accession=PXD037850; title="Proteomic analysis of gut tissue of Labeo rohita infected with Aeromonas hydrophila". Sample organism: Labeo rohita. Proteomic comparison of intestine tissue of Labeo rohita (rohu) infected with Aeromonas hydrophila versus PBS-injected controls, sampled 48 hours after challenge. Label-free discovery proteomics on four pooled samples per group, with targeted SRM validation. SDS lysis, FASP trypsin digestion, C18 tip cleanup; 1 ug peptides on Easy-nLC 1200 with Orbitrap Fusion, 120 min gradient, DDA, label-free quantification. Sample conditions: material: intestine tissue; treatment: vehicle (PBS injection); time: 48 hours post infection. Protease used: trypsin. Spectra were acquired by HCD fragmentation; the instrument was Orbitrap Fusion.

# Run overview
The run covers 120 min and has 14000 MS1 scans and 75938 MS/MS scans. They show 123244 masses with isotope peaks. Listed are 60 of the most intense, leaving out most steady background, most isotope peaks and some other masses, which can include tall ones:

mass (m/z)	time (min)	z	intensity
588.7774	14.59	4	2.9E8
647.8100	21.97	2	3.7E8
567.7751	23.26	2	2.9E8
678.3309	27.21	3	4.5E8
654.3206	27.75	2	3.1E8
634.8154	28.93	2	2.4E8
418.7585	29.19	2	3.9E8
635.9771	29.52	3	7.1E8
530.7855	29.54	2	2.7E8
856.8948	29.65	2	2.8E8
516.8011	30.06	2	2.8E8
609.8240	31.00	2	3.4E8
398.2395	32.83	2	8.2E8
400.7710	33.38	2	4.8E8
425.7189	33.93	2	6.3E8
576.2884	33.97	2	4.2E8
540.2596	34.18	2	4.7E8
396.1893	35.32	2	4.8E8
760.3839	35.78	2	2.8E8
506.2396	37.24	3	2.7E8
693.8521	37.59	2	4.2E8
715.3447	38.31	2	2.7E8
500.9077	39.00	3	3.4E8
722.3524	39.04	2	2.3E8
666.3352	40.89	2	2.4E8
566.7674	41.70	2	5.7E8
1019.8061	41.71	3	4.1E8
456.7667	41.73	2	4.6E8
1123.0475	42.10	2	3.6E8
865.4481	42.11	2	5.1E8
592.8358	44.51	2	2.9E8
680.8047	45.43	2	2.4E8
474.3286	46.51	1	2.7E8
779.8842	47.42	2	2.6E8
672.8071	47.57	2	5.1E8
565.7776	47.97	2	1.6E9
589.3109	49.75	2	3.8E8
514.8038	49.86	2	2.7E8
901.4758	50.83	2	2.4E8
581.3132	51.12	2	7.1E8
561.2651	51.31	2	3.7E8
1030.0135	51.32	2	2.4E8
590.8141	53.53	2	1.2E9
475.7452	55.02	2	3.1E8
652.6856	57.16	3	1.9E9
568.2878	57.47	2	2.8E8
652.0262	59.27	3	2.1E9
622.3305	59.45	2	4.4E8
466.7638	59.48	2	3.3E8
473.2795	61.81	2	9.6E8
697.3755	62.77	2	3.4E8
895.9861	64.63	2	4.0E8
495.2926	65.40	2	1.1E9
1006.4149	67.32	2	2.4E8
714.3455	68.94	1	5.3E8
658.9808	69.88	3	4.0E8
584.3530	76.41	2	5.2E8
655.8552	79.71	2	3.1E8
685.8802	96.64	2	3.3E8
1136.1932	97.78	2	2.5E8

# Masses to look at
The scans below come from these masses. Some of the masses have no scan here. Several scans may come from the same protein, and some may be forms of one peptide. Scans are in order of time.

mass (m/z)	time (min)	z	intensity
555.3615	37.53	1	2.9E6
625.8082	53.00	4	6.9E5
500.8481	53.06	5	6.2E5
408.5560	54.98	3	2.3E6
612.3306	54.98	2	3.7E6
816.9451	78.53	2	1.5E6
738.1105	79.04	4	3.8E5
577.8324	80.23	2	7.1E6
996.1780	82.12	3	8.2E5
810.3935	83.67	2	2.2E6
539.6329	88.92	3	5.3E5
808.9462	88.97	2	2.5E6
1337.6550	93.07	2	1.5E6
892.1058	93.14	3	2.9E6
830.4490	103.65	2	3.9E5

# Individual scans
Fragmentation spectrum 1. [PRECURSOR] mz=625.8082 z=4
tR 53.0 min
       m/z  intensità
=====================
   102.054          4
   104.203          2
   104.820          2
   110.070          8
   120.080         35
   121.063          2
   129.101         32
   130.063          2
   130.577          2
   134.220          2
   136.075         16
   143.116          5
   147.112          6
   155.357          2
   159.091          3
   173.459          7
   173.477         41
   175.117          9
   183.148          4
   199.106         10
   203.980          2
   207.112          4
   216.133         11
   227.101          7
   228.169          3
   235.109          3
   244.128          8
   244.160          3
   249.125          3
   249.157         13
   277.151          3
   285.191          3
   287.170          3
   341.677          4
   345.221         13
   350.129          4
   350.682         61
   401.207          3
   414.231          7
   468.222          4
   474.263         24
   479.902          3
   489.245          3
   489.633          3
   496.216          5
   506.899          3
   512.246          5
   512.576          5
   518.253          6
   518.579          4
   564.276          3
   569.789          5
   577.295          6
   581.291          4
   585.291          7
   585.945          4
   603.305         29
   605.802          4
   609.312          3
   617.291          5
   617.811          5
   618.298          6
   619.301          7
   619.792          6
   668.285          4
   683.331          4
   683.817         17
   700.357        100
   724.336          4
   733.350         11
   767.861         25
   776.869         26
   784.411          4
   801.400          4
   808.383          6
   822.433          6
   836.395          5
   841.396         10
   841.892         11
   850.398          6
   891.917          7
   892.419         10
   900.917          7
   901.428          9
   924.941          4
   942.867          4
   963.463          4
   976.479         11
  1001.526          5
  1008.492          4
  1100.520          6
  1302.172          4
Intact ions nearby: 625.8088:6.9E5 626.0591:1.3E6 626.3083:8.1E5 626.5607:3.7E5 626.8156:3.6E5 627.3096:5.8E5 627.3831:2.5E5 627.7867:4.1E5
Peptide candidates: {"KVADYIGSEHHEVSFTPEEGIR": "99%"}
From: Asparagine synthetase [glutamine-hydrolyzing] (ROHU_030031, A0A498M0X4)
Labelled peaks: 102.054 imm. E; 110.070 imm. H; 120.080 imm. F; 136.075 imm. Y; 175.117 y1; 199.106 b4-NH3²⁺; 227.101 int PE; 228.169 b2; 249.157 int YI-CO; 277.151 int YI; 341.677 y6-H2O²⁺; 345.221 y3; 350.129 int ADY; 350.682 y6²⁺; 401.207 y7²⁺; 414.231 b4; 474.263 y4; 489.245 b13³⁺; 518.253 y9²⁺; 577.295 b5; 585.291 y5-H2O; 603.305 y5; 619.301 b11²⁺; 683.331 y6-NH3; 683.817 b12²⁺; 700.357 y6; 724.336 b13-H2O²⁺; 733.350 b13²⁺; 767.861 b14-H2O²⁺; 776.869 b14²⁺; 801.400 y7; 841.396 b15-H2O²⁺; 841.892 b15-NH3²⁺; 850.398 b15²⁺; 891.917 b16-H2O²⁺; 892.419 b16-NH3²⁺; 900.917 b16²⁺; 963.463 b9; 1100.520 b10

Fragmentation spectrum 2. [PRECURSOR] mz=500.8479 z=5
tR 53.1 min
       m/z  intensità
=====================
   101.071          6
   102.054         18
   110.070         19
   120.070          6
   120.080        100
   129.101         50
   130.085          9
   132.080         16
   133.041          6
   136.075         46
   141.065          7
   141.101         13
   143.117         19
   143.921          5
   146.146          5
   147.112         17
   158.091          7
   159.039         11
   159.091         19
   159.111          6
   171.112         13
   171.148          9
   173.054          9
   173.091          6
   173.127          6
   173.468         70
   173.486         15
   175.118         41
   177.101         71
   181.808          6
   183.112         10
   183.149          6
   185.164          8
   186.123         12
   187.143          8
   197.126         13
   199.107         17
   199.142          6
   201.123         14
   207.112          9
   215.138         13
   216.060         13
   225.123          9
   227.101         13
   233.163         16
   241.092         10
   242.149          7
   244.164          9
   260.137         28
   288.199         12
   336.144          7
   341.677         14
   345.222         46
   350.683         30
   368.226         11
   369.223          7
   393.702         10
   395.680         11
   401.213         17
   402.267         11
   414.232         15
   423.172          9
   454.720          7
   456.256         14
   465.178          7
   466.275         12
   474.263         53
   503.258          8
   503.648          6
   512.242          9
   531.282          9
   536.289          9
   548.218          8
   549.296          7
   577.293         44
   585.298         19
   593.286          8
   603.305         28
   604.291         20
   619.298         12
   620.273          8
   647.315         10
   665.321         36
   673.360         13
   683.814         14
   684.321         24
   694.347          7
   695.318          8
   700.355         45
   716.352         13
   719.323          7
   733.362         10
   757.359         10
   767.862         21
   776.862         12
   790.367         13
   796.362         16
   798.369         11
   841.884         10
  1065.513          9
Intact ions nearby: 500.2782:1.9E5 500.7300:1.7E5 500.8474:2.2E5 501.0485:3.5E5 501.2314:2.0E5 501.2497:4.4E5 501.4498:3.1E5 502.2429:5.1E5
The same neutral mass as scan 1, in a different charge state and at about the same time. The peaks in common include scan 1's b13²⁺, b14²⁺, y1, y3, y4, y5, y6 and y6²⁺.
Peptide candidates: {"KVADYIGSEHHEVSFTPEEGIR": "99%"}
From: Asparagine synthetase [glutamine-hydrolyzing] (ROHU_030031, A0A498M0X4)
Labelled peaks: 102.054 imm. E; 110.070 imm. H; 120.080 imm. F; 136.075 imm. Y; 141.101 b3-H2O²⁺; 143.117 int VA-CO; 158.091 y1-NH3; 171.112 int VA; 175.118 y1; 199.107 b4-NH3²⁺; 227.101 int PE; 288.199 y2; 341.677 y6-H2O²⁺; 345.222 y3; 350.683 y6²⁺; 414.232 b4; 456.256 y4-H2O; 474.263 y4; 549.296 a5; 577.293 b5; 585.298 y5-H2O; 603.305 y5; 619.298 b11²⁺; 673.360 b6-NH3; 683.814 b12²⁺; 684.321 b12²⁺ M+1; 700.355 y6; 719.323 b19³⁺; 733.362 b13²⁺; 767.862 b14-H2O²⁺; 776.862 b14²⁺; 841.884 b15-NH3²⁺

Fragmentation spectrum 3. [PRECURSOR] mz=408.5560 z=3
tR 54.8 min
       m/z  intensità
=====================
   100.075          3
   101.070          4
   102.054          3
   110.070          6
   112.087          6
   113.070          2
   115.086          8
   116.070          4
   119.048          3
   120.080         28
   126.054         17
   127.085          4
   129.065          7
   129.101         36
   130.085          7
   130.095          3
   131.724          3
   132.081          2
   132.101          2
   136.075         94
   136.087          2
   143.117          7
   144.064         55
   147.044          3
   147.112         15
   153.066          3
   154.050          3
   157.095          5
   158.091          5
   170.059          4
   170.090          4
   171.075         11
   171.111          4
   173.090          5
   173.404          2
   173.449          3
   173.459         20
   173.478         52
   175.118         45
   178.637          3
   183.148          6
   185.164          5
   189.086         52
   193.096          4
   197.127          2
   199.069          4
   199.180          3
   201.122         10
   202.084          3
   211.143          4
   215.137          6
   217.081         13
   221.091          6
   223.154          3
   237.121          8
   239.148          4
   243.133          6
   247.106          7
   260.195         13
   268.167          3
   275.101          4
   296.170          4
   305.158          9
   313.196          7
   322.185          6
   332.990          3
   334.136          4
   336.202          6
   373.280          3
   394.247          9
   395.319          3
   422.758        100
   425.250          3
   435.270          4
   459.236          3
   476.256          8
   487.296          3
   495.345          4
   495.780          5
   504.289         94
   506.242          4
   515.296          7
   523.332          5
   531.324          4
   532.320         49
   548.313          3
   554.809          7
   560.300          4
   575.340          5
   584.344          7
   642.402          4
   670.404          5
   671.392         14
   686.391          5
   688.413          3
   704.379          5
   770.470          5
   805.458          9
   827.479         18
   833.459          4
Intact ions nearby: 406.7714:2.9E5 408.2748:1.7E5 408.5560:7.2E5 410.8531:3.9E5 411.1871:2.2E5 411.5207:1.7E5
Peptide candidates: {"DTYGVRPLFR": "99%"}
From: Asparagine synthetase [glutamine-hydrolyzing] (ROHU_030031, A0A498M0X4)
Labelled peaks: 112.087 imm. R-NH3; 120.080 imm. F; 129.101 int GV-CO; 136.075 imm. Y; 157.095 int GV; 158.091 y1-NH3; 175.118 y1; 183.148 int PL-CO; 189.086 a2; 193.096 int YG-CO; 199.069 b2-H2O; 211.143 int PL; 217.081 b2; 221.091 int YG; 305.158 y2-NH3; 313.196 int GVR; 322.185 y2; 336.202 y5-NH3²⁺; 394.247 y6²⁺; 422.758 y7²⁺; 435.270 y3; 476.256 int YGVR; 495.780 y8-NH3²⁺; 504.289 y8²⁺; 515.296 y4-NH3; 532.320 y4; 554.809 y9²⁺; 671.392 y5-NH3; 688.413 y5; 827.479 y7-NH3

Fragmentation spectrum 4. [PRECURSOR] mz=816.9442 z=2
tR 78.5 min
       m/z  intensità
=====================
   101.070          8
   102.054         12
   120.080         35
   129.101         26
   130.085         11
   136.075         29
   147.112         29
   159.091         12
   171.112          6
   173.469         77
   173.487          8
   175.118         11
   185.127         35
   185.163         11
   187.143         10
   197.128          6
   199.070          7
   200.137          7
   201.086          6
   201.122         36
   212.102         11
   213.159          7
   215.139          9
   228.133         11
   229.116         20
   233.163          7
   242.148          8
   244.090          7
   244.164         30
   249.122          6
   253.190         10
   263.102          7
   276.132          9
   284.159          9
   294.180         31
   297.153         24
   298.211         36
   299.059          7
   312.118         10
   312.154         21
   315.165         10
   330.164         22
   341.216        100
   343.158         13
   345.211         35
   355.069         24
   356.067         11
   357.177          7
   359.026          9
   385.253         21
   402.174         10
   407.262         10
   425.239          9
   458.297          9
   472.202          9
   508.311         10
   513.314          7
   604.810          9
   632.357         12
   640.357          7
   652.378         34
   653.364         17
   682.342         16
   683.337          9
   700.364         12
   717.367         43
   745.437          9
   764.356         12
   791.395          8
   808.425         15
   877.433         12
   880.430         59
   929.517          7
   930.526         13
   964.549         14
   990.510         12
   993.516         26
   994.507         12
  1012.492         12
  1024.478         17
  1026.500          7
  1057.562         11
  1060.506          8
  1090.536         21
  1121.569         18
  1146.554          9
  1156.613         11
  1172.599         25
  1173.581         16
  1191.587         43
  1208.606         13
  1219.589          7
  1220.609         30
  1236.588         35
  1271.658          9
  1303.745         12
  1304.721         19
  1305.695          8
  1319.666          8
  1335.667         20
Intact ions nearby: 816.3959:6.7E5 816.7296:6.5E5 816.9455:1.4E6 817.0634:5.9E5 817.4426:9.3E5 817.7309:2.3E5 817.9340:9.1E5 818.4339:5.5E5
Peptide candidates: {"LAIVDQLYGM(ox)QPLR": "99%"}
From: Asparagine synthetase [glutamine-hydrolyzing] (ROHU_030031, A0A498M0X4)
Labelled peaks: 101.070 imm. Q; 136.075 imm. Y; 175.118 y1; 185.127 b2; 298.211 b3; 343.158 int VDQ; 357.177 int DQL; 385.253 y3; 513.314 y4; 640.357 b6; 717.367 y6; 808.425 parent-NH3²⁺; 880.430 y7; 929.517 y8-CH4SO; 993.516 y8; 1121.569 y9; 1172.599 y10-CH4SO; 1236.588 y10; 1271.658 y11-CH4SO; 1335.667 y11

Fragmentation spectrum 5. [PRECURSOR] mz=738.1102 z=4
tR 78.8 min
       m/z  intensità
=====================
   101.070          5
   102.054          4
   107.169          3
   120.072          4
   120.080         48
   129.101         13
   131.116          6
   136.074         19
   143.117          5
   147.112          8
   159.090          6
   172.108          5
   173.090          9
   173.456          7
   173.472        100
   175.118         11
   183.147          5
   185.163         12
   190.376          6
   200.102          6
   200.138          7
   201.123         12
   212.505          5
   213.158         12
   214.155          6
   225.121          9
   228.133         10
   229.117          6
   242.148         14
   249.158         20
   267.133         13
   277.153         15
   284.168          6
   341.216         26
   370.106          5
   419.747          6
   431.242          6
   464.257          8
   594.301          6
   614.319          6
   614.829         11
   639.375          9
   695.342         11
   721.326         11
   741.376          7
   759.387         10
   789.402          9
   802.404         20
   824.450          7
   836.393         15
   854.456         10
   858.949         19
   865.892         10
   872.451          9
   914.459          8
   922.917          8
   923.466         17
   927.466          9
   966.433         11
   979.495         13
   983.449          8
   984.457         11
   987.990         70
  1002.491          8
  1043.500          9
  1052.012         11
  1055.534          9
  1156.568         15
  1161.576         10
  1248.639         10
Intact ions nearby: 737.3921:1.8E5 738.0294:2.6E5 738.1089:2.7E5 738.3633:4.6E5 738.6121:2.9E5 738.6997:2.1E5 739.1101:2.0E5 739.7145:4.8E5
Peptide candidates: {"EKTDSVVIFSGEGSDELTQGYIYFHK": "90%"}
From: Asparagine synthetase [glutamine-hydrolyzing] (ROHU_030031, A0A498M0X4)
Labelled peaks: 101.070 imm. Q; 102.054 a1; 120.080 imm. F; 129.101 y1-H2O; 136.074 imm. Y; 147.112 y1; 284.168 y2; 431.242 y3; 594.301 y4; 741.376 b7-H2O; 759.387 b7; 854.456 b8-H2O; 872.451 b8; 927.466 y7; 1002.491 b9-NH3; 1055.534 y8; 1156.568 y9

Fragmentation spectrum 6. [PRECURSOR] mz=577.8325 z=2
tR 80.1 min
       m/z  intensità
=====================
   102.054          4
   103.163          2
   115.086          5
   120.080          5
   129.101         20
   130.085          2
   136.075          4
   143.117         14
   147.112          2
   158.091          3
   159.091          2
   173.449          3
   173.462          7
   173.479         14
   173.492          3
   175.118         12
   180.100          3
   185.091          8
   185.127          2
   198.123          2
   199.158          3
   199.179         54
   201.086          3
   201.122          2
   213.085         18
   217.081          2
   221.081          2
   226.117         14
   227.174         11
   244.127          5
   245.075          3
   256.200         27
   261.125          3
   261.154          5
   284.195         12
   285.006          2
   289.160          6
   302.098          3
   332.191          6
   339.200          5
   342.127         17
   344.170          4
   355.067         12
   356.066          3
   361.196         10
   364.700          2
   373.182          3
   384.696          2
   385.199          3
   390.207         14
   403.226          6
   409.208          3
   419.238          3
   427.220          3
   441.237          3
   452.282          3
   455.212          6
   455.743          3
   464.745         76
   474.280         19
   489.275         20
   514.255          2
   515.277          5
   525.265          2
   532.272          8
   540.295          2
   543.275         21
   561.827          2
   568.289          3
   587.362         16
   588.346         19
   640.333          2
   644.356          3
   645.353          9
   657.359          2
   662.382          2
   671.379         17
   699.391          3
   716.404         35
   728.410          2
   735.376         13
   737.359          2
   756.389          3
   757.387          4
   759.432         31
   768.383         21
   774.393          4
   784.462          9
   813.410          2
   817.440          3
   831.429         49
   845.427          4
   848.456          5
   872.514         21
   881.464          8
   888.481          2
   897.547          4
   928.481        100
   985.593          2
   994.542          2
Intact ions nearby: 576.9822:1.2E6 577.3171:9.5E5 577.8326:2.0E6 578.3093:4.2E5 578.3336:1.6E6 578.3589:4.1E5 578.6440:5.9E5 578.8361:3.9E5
Peptide candidates: {"LIPDEILWR": "99%"}
From: Asparagine synthetase [glutamine-hydrolyzing] (ROHU_030031, A0A498M0X4)
Labelled peaks: 102.054 imm. E; 158.091 y1-NH3; 159.091 imm. W; 175.118 y1; 185.091 int PD-CO; 199.179 a2; 213.085 int PD; 217.081 int DE-CO; 227.174 b2; 245.075 int DE; 342.127 int PDE; 344.170 y2-NH3; 361.196 y2; 455.212 int IPDE; 455.743 y7-H2O²⁺; 464.745 y7²⁺; 474.280 y3; 540.295 a5; 568.289 b5; 587.362 y4; 716.404 y5; 831.429 y6; 928.481 y7
Probably co-isolated: KDEGIPQILM(ox)VVTGGR, 3+, precursor 576.98. Ions: 244.127 b2; 289.160 y3; 390.207 y4; 489.275 y5; 543.275 b5; 588.346 y6; 735.376 y7; 768.383 b7; 848.456 y8; 881.464 b8

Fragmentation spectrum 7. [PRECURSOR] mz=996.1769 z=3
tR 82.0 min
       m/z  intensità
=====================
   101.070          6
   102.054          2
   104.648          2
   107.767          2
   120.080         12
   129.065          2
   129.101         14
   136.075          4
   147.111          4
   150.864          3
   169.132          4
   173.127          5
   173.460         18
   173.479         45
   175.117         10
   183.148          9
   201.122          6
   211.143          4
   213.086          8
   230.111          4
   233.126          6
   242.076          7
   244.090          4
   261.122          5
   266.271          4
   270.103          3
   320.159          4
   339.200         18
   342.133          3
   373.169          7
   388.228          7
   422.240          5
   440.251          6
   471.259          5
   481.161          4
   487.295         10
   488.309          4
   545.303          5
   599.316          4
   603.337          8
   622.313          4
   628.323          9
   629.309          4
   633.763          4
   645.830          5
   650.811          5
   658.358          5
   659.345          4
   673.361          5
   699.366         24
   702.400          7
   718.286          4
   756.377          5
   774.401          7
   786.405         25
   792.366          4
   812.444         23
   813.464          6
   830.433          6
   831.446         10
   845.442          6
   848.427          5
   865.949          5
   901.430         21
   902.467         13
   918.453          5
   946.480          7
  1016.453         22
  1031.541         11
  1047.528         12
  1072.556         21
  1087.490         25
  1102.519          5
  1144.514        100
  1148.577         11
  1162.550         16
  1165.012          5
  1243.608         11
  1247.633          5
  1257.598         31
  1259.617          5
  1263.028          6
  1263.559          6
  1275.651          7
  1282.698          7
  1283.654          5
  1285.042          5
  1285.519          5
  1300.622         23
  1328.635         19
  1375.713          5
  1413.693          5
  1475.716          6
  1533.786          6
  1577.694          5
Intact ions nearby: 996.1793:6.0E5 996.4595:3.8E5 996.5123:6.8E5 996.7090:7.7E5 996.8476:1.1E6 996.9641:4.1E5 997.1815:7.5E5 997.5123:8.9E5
Peptide candidates: {"LAKEEQLPYPIQTFAIGADDSPDVAAAR": "99%"}
From: Asparagine synthetase [glutamine-hydrolyzing] (ROHU_030031, A0A498M0X4)
Labelled peaks: 101.070 imm. Q; 102.054 imm. E; 120.080 imm. F; 129.065 int GA; 136.075 imm. Y; 175.117 y1; 183.148 int LP-CO; 211.143 int LP; 213.086 int PD; 230.111 int QT; 233.126 int PY-CO; 244.090 int GAD; 261.122 int PY; 320.159 int TFA; 339.200 int QLP; 388.228 y4; 471.259 int LPYP; 487.295 y5; 599.316 int PYPIQ; 629.309 y13²⁺; 699.366 b6; 786.405 y8; 812.444 b7; 901.430 y9; 1016.453 y10; 1072.556 b9; 1087.490 y11; 1144.514 y12; 1257.598 y13; 1282.698 b11; 1328.635 y14; 1475.716 y15

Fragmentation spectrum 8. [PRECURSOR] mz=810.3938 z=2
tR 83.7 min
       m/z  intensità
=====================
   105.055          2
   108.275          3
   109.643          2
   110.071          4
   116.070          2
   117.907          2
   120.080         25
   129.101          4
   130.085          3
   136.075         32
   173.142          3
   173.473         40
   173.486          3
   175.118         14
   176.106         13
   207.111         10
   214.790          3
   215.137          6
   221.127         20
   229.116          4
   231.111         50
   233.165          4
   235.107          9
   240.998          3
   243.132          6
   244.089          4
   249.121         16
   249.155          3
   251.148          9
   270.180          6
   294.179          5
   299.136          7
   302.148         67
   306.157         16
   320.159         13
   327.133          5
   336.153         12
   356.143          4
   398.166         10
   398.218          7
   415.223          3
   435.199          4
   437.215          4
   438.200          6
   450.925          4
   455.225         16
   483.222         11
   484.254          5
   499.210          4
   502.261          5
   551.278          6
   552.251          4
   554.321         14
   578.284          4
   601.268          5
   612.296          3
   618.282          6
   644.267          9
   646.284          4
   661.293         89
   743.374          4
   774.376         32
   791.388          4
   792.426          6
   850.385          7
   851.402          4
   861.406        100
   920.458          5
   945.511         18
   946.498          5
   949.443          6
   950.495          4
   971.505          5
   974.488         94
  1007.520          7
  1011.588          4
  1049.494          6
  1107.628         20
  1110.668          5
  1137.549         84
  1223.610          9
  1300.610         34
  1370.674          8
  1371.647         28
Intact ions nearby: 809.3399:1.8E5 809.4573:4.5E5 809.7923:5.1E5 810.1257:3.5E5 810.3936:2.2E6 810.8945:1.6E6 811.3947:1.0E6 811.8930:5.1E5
Peptide candidates: {"FTAYYLSLPEEMR": "99%"}
From: Asparagine synthetase [glutamine-hydrolyzing] (ROHU_030031, A0A498M0X4)
Labelled peaks: 120.080 imm. F; 136.075 imm. Y; 175.118 y1; 207.111 int AY-CO; 221.127 a2; 231.111 b2-H2O; 235.107 int AY; 249.121 b2; 299.136 int YY-CO; 302.148 b3-H2O; 306.157 y2; 320.159 b3; 327.133 int YY; 336.153 int TAY; 356.143 int PEE; 398.166 int AYY; 435.199 y3; 455.225 a4; 483.222 b4; 644.267 y5-NH3; 646.284 b5; 661.293 y5; 774.376 y6; 861.406 y7; 974.488 y8; 1137.549 y9; 1300.610 y10; 1371.647 y11

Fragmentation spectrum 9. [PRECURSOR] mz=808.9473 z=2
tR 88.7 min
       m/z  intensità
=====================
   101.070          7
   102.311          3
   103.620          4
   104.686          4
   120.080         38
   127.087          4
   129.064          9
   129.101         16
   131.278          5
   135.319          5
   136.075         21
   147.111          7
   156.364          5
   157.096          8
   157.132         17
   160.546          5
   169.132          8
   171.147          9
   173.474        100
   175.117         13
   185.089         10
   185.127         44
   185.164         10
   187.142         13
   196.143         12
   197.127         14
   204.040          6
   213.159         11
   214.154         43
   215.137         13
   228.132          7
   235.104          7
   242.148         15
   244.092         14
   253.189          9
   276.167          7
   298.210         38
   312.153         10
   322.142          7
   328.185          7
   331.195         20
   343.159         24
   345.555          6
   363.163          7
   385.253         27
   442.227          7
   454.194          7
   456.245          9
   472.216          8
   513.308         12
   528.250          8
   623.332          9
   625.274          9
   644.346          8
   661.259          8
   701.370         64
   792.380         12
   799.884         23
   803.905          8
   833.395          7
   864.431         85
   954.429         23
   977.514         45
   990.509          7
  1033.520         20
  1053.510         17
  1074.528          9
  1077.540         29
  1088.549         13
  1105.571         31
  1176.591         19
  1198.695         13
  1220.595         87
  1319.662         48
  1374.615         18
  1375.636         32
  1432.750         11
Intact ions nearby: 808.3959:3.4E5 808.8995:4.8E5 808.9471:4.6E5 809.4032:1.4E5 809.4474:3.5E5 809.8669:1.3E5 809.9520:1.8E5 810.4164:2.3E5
Relative to scan 4, the neutral mass is about 15.99 Da lighter. Shared peaks include that scan's b2, b3, y1, y3 and y4. Moved by the same mass: scan 4's y6 to 701.370, y7 to 864.431, y8 to 977.514, y9 to 1105.571, y10 to 1220.595.
Peptide candidates: {"LAIVDQLYGMQPLR": "99%"}
From: Asparagine synthetase [glutamine-hydrolyzing] (ROHU_030031, A0A498M0X4)
Labelled peaks: 101.070 imm. Q; 136.075 imm. Y; 157.132 a2; 175.117 y1; 185.127 b2; 185.164 int IV-CO; 213.159 int IV; 214.154 int QL-CO; 242.148 int QL; 244.092 int DQ; 298.210 b3; 328.185 int IVD; 343.159 int VDQ; 385.253 y3; 513.308 y4; 623.332 b6-NH3; 644.346 y5; 701.370 y6; 864.431 y7; 977.514 y8; 1088.549 y9-NH3; 1105.571 y9; 1220.595 y10; 1319.662 y11; 1432.750 y12

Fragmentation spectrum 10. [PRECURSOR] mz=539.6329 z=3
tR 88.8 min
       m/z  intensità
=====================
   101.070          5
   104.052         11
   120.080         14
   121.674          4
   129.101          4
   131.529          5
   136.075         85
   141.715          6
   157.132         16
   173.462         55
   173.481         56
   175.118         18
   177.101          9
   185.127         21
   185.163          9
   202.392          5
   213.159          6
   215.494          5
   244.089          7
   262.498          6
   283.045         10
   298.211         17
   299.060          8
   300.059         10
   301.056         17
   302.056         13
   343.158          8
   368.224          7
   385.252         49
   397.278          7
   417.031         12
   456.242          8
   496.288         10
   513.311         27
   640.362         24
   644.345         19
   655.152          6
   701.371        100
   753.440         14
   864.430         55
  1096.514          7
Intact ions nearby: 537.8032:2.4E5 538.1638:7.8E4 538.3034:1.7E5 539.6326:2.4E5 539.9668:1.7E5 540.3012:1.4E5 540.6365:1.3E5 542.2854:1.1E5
Same neutral mass as scan 9, in a different charge state and at about the same time. Recurring here: that scan's b2, b3, y1, y3, y4, y5, y6 and y7.
Peptide candidates: {"LAIVDQLYGMQPLR": "99%"}
From: Asparagine synthetase [glutamine-hydrolyzing] (ROHU_030031, A0A498M0X4)
Labelled peaks: 101.070 imm. Q; 104.052 imm. M; 136.075 imm. Y; 157.132 a2; 175.118 y1; 185.127 b2; 185.163 int IV-CO; 213.159 int IV; 244.089 int DQ; 298.211 b3; 343.158 int VDQ; 368.224 y3-NH3; 385.252 y3; 397.278 b4; 456.242 int IVDQ; 496.288 y4-NH3; 513.311 y4; 640.362 b6; 644.345 y5; 701.371 y6; 753.440 b7; 864.430 y7

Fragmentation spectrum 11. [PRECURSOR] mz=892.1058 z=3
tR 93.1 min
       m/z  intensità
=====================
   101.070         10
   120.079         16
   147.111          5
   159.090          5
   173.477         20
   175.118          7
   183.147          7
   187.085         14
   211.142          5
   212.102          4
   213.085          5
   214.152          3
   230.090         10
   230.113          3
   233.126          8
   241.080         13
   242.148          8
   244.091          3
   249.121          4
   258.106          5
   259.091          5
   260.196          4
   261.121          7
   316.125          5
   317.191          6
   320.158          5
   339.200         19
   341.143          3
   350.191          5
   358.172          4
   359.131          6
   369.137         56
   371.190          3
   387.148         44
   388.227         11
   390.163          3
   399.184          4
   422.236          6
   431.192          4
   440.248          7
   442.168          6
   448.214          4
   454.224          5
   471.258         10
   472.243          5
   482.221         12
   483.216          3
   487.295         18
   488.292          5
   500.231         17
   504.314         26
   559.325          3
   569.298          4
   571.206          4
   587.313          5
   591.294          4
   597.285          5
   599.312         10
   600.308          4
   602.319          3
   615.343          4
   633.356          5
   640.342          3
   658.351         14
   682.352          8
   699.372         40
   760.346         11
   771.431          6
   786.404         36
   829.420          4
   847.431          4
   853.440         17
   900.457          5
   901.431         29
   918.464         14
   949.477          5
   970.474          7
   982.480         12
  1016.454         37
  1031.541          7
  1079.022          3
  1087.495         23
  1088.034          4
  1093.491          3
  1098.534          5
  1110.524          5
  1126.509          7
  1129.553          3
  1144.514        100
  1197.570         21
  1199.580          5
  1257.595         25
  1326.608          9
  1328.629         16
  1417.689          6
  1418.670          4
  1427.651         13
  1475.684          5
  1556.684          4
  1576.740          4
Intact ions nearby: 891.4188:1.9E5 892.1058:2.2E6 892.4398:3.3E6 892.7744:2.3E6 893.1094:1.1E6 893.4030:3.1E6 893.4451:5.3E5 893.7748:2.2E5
Compared with scan 7, the neutral mass is about 312.21 Da lighter. The peaks in common include scan 7's y5, y8, y9, y10, y11, y12, y13 and y14. Shifted by that mass: scan 7's b6 to 387.148 (b3 here), b7 to 500.231 (b4 here), b9 to 760.346 (b6 here), b11 to 970.474 (b8 here).
Peptide candidates: {"EEQLPYPIQTFAIGADDSPDVAAAR": "99%"}
From: Asparagine synthetase [glutamine-hydrolyzing] (ROHU_030031, A0A498M0X4)
Labelled peaks: 101.070 imm. Q; 120.079 imm. F; 175.118 y1; 183.147 int LP-CO; 211.142 int LP; 212.102 int QT-H2O; 213.085 int PD; 214.152 int QL-CO; 230.113 int QT; 233.126 int PY-CO; 241.080 b2-H2O; 242.148 int QL; 244.091 int GAD; 249.121 int TF; 258.106 int EQ; 259.091 b2; 261.121 int PY; 317.191 y3; 320.158 int TFA; 339.200 int QLP; 350.191 y7²⁺; 358.172 int PYP; 369.137 b3-H2O; 371.190 int EQL; 387.148 b3; 388.227 y4; 399.184 int SPDV; 440.248 int PIQT; 448.214 int QTFA; 454.224 int PDVAA; 471.258 int LPYP; 482.221 b4-H2O; 487.295 y5; 500.231 b4; 587.313 int PIQTF; 597.285 b5; 599.312 int PYPIQ; 602.319 y6; 658.351 int PIQTFA; 682.352 y7-NH3; 699.372 y7; 760.346 b6; 786.404 y8; 901.431 y9; 970.474 b8; 1016.454 y10; 1079.022 y21-H2O²⁺; 1087.495 y11; 1088.034 y21²⁺; 1098.534 b9; 1126.509 y12-H2O; 1144.514 y12; 1199.580 b10; 1257.595 y13; 1328.629 y14; 1417.689 b12; 1576.740 y16

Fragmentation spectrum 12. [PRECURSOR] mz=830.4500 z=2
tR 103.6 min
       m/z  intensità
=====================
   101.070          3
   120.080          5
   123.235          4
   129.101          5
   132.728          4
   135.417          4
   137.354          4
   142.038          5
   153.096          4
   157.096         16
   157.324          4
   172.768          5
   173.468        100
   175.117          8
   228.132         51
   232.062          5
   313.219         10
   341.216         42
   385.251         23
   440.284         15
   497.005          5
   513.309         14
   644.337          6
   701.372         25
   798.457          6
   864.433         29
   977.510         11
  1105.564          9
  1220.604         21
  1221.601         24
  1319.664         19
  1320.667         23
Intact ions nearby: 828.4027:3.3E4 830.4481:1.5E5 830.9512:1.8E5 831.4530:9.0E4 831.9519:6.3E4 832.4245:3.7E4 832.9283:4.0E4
Against scan 9, this peptide measures about 43.01 Da heavier. Recurring here: that scan's y3, y4, y6, y7, y8, y9, y10 and y11. Shifted by that mass: that scan's b2 to 228.132, b3 to 341.216.
Peptide candidates: {"(carb)-LAIVDQLYGMQPLR": "90%"}
From: Asparagine synthetase [glutamine-hydrolyzing] (ROHU_030031, A0A498M0X4)
Labelled peaks: 101.070 imm. Q; 129.101 a1; 157.096 b1; 175.117 y1; 228.132 b2; 313.219 a3; 341.216 b3; 385.251 y3; 440.284 b4; 513.309 y4; 701.372 y6; 864.433 y7; 977.510 y8; 1105.564 y9; 1220.604 y10; 1221.601 y10 M+1; 1319.664 y11; 1320.667 y11 M+1

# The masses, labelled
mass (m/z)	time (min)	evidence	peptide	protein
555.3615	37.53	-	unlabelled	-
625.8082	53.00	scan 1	KVADYIGSEHHEVSFTPEEGIR	Asparagine synthetase [glutamine-hydrolyzing] (A0A498M0X4)
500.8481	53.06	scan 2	KVADYIGSEHHEVSFTPEEGIR	Asparagine synthetase [glutamine-hydrolyzing] (A0A498M0X4)
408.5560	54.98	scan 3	DTYGVRPLFR	Asparagine synthetase [glutamine-hydrolyzing] (A0A498M0X4)
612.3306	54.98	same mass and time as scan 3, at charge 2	DTYGVRPLFR	Asparagine synthetase [glutamine-hydrolyzing] (A0A498M0X4)
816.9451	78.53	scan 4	LAIVDQLYGM(ox)QPLR	Asparagine synthetase [glutamine-hydrolyzing] (A0A498M0X4)
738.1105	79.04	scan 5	EKTDSVVIFSGEGSDELTQGYIYFHK	Asparagine synthetase [glutamine-hydrolyzing] (A0A498M0X4)
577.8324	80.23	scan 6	LIPDEILWR	Asparagine synthetase [glutamine-hydrolyzing] (A0A498M0X4)
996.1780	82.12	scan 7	LAKEEQLPYPIQTFAIGADDSPDVAAAR	Asparagine synthetase [glutamine-hydrolyzing] (A0A498M0X4)
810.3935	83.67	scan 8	FTAYYLSLPEEMR	Asparagine synthetase [glutamine-hydrolyzing] (A0A498M0X4)
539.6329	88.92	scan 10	LAIVDQLYGMQPLR	Asparagine synthetase [glutamine-hydrolyzing] (A0A498M0X4)
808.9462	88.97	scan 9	LAIVDQLYGMQPLR	Asparagine synthetase [glutamine-hydrolyzing] (A0A498M0X4)
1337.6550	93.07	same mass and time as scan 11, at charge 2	EEQLPYPIQTFAIGADDSPDVAAAR	Asparagine synthetase [glutamine-hydrolyzing] (A0A498M0X4)
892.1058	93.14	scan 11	EEQLPYPIQTFAIGADDSPDVAAAR	Asparagine synthetase [glutamine-hydrolyzing] (A0A498M0X4)
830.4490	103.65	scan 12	(carb)-LAIVDQLYGMQPLR	Asparagine synthetase [glutamine-hydrolyzing] (A0A498M0X4)

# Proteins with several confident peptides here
- Scans 1, 2, 3, 4, 5, 6, 7, 8, 9, 10, 11 and 12: 8 peptides of Asparagine synthetase [glutamine-hydrolyzing] (ROHU_030031, A0A498M0X4). These scans cover residues 65-78, 153-162, 291-337, 369-394, 440-452, 472-480 and 720-747 of its 828 residues.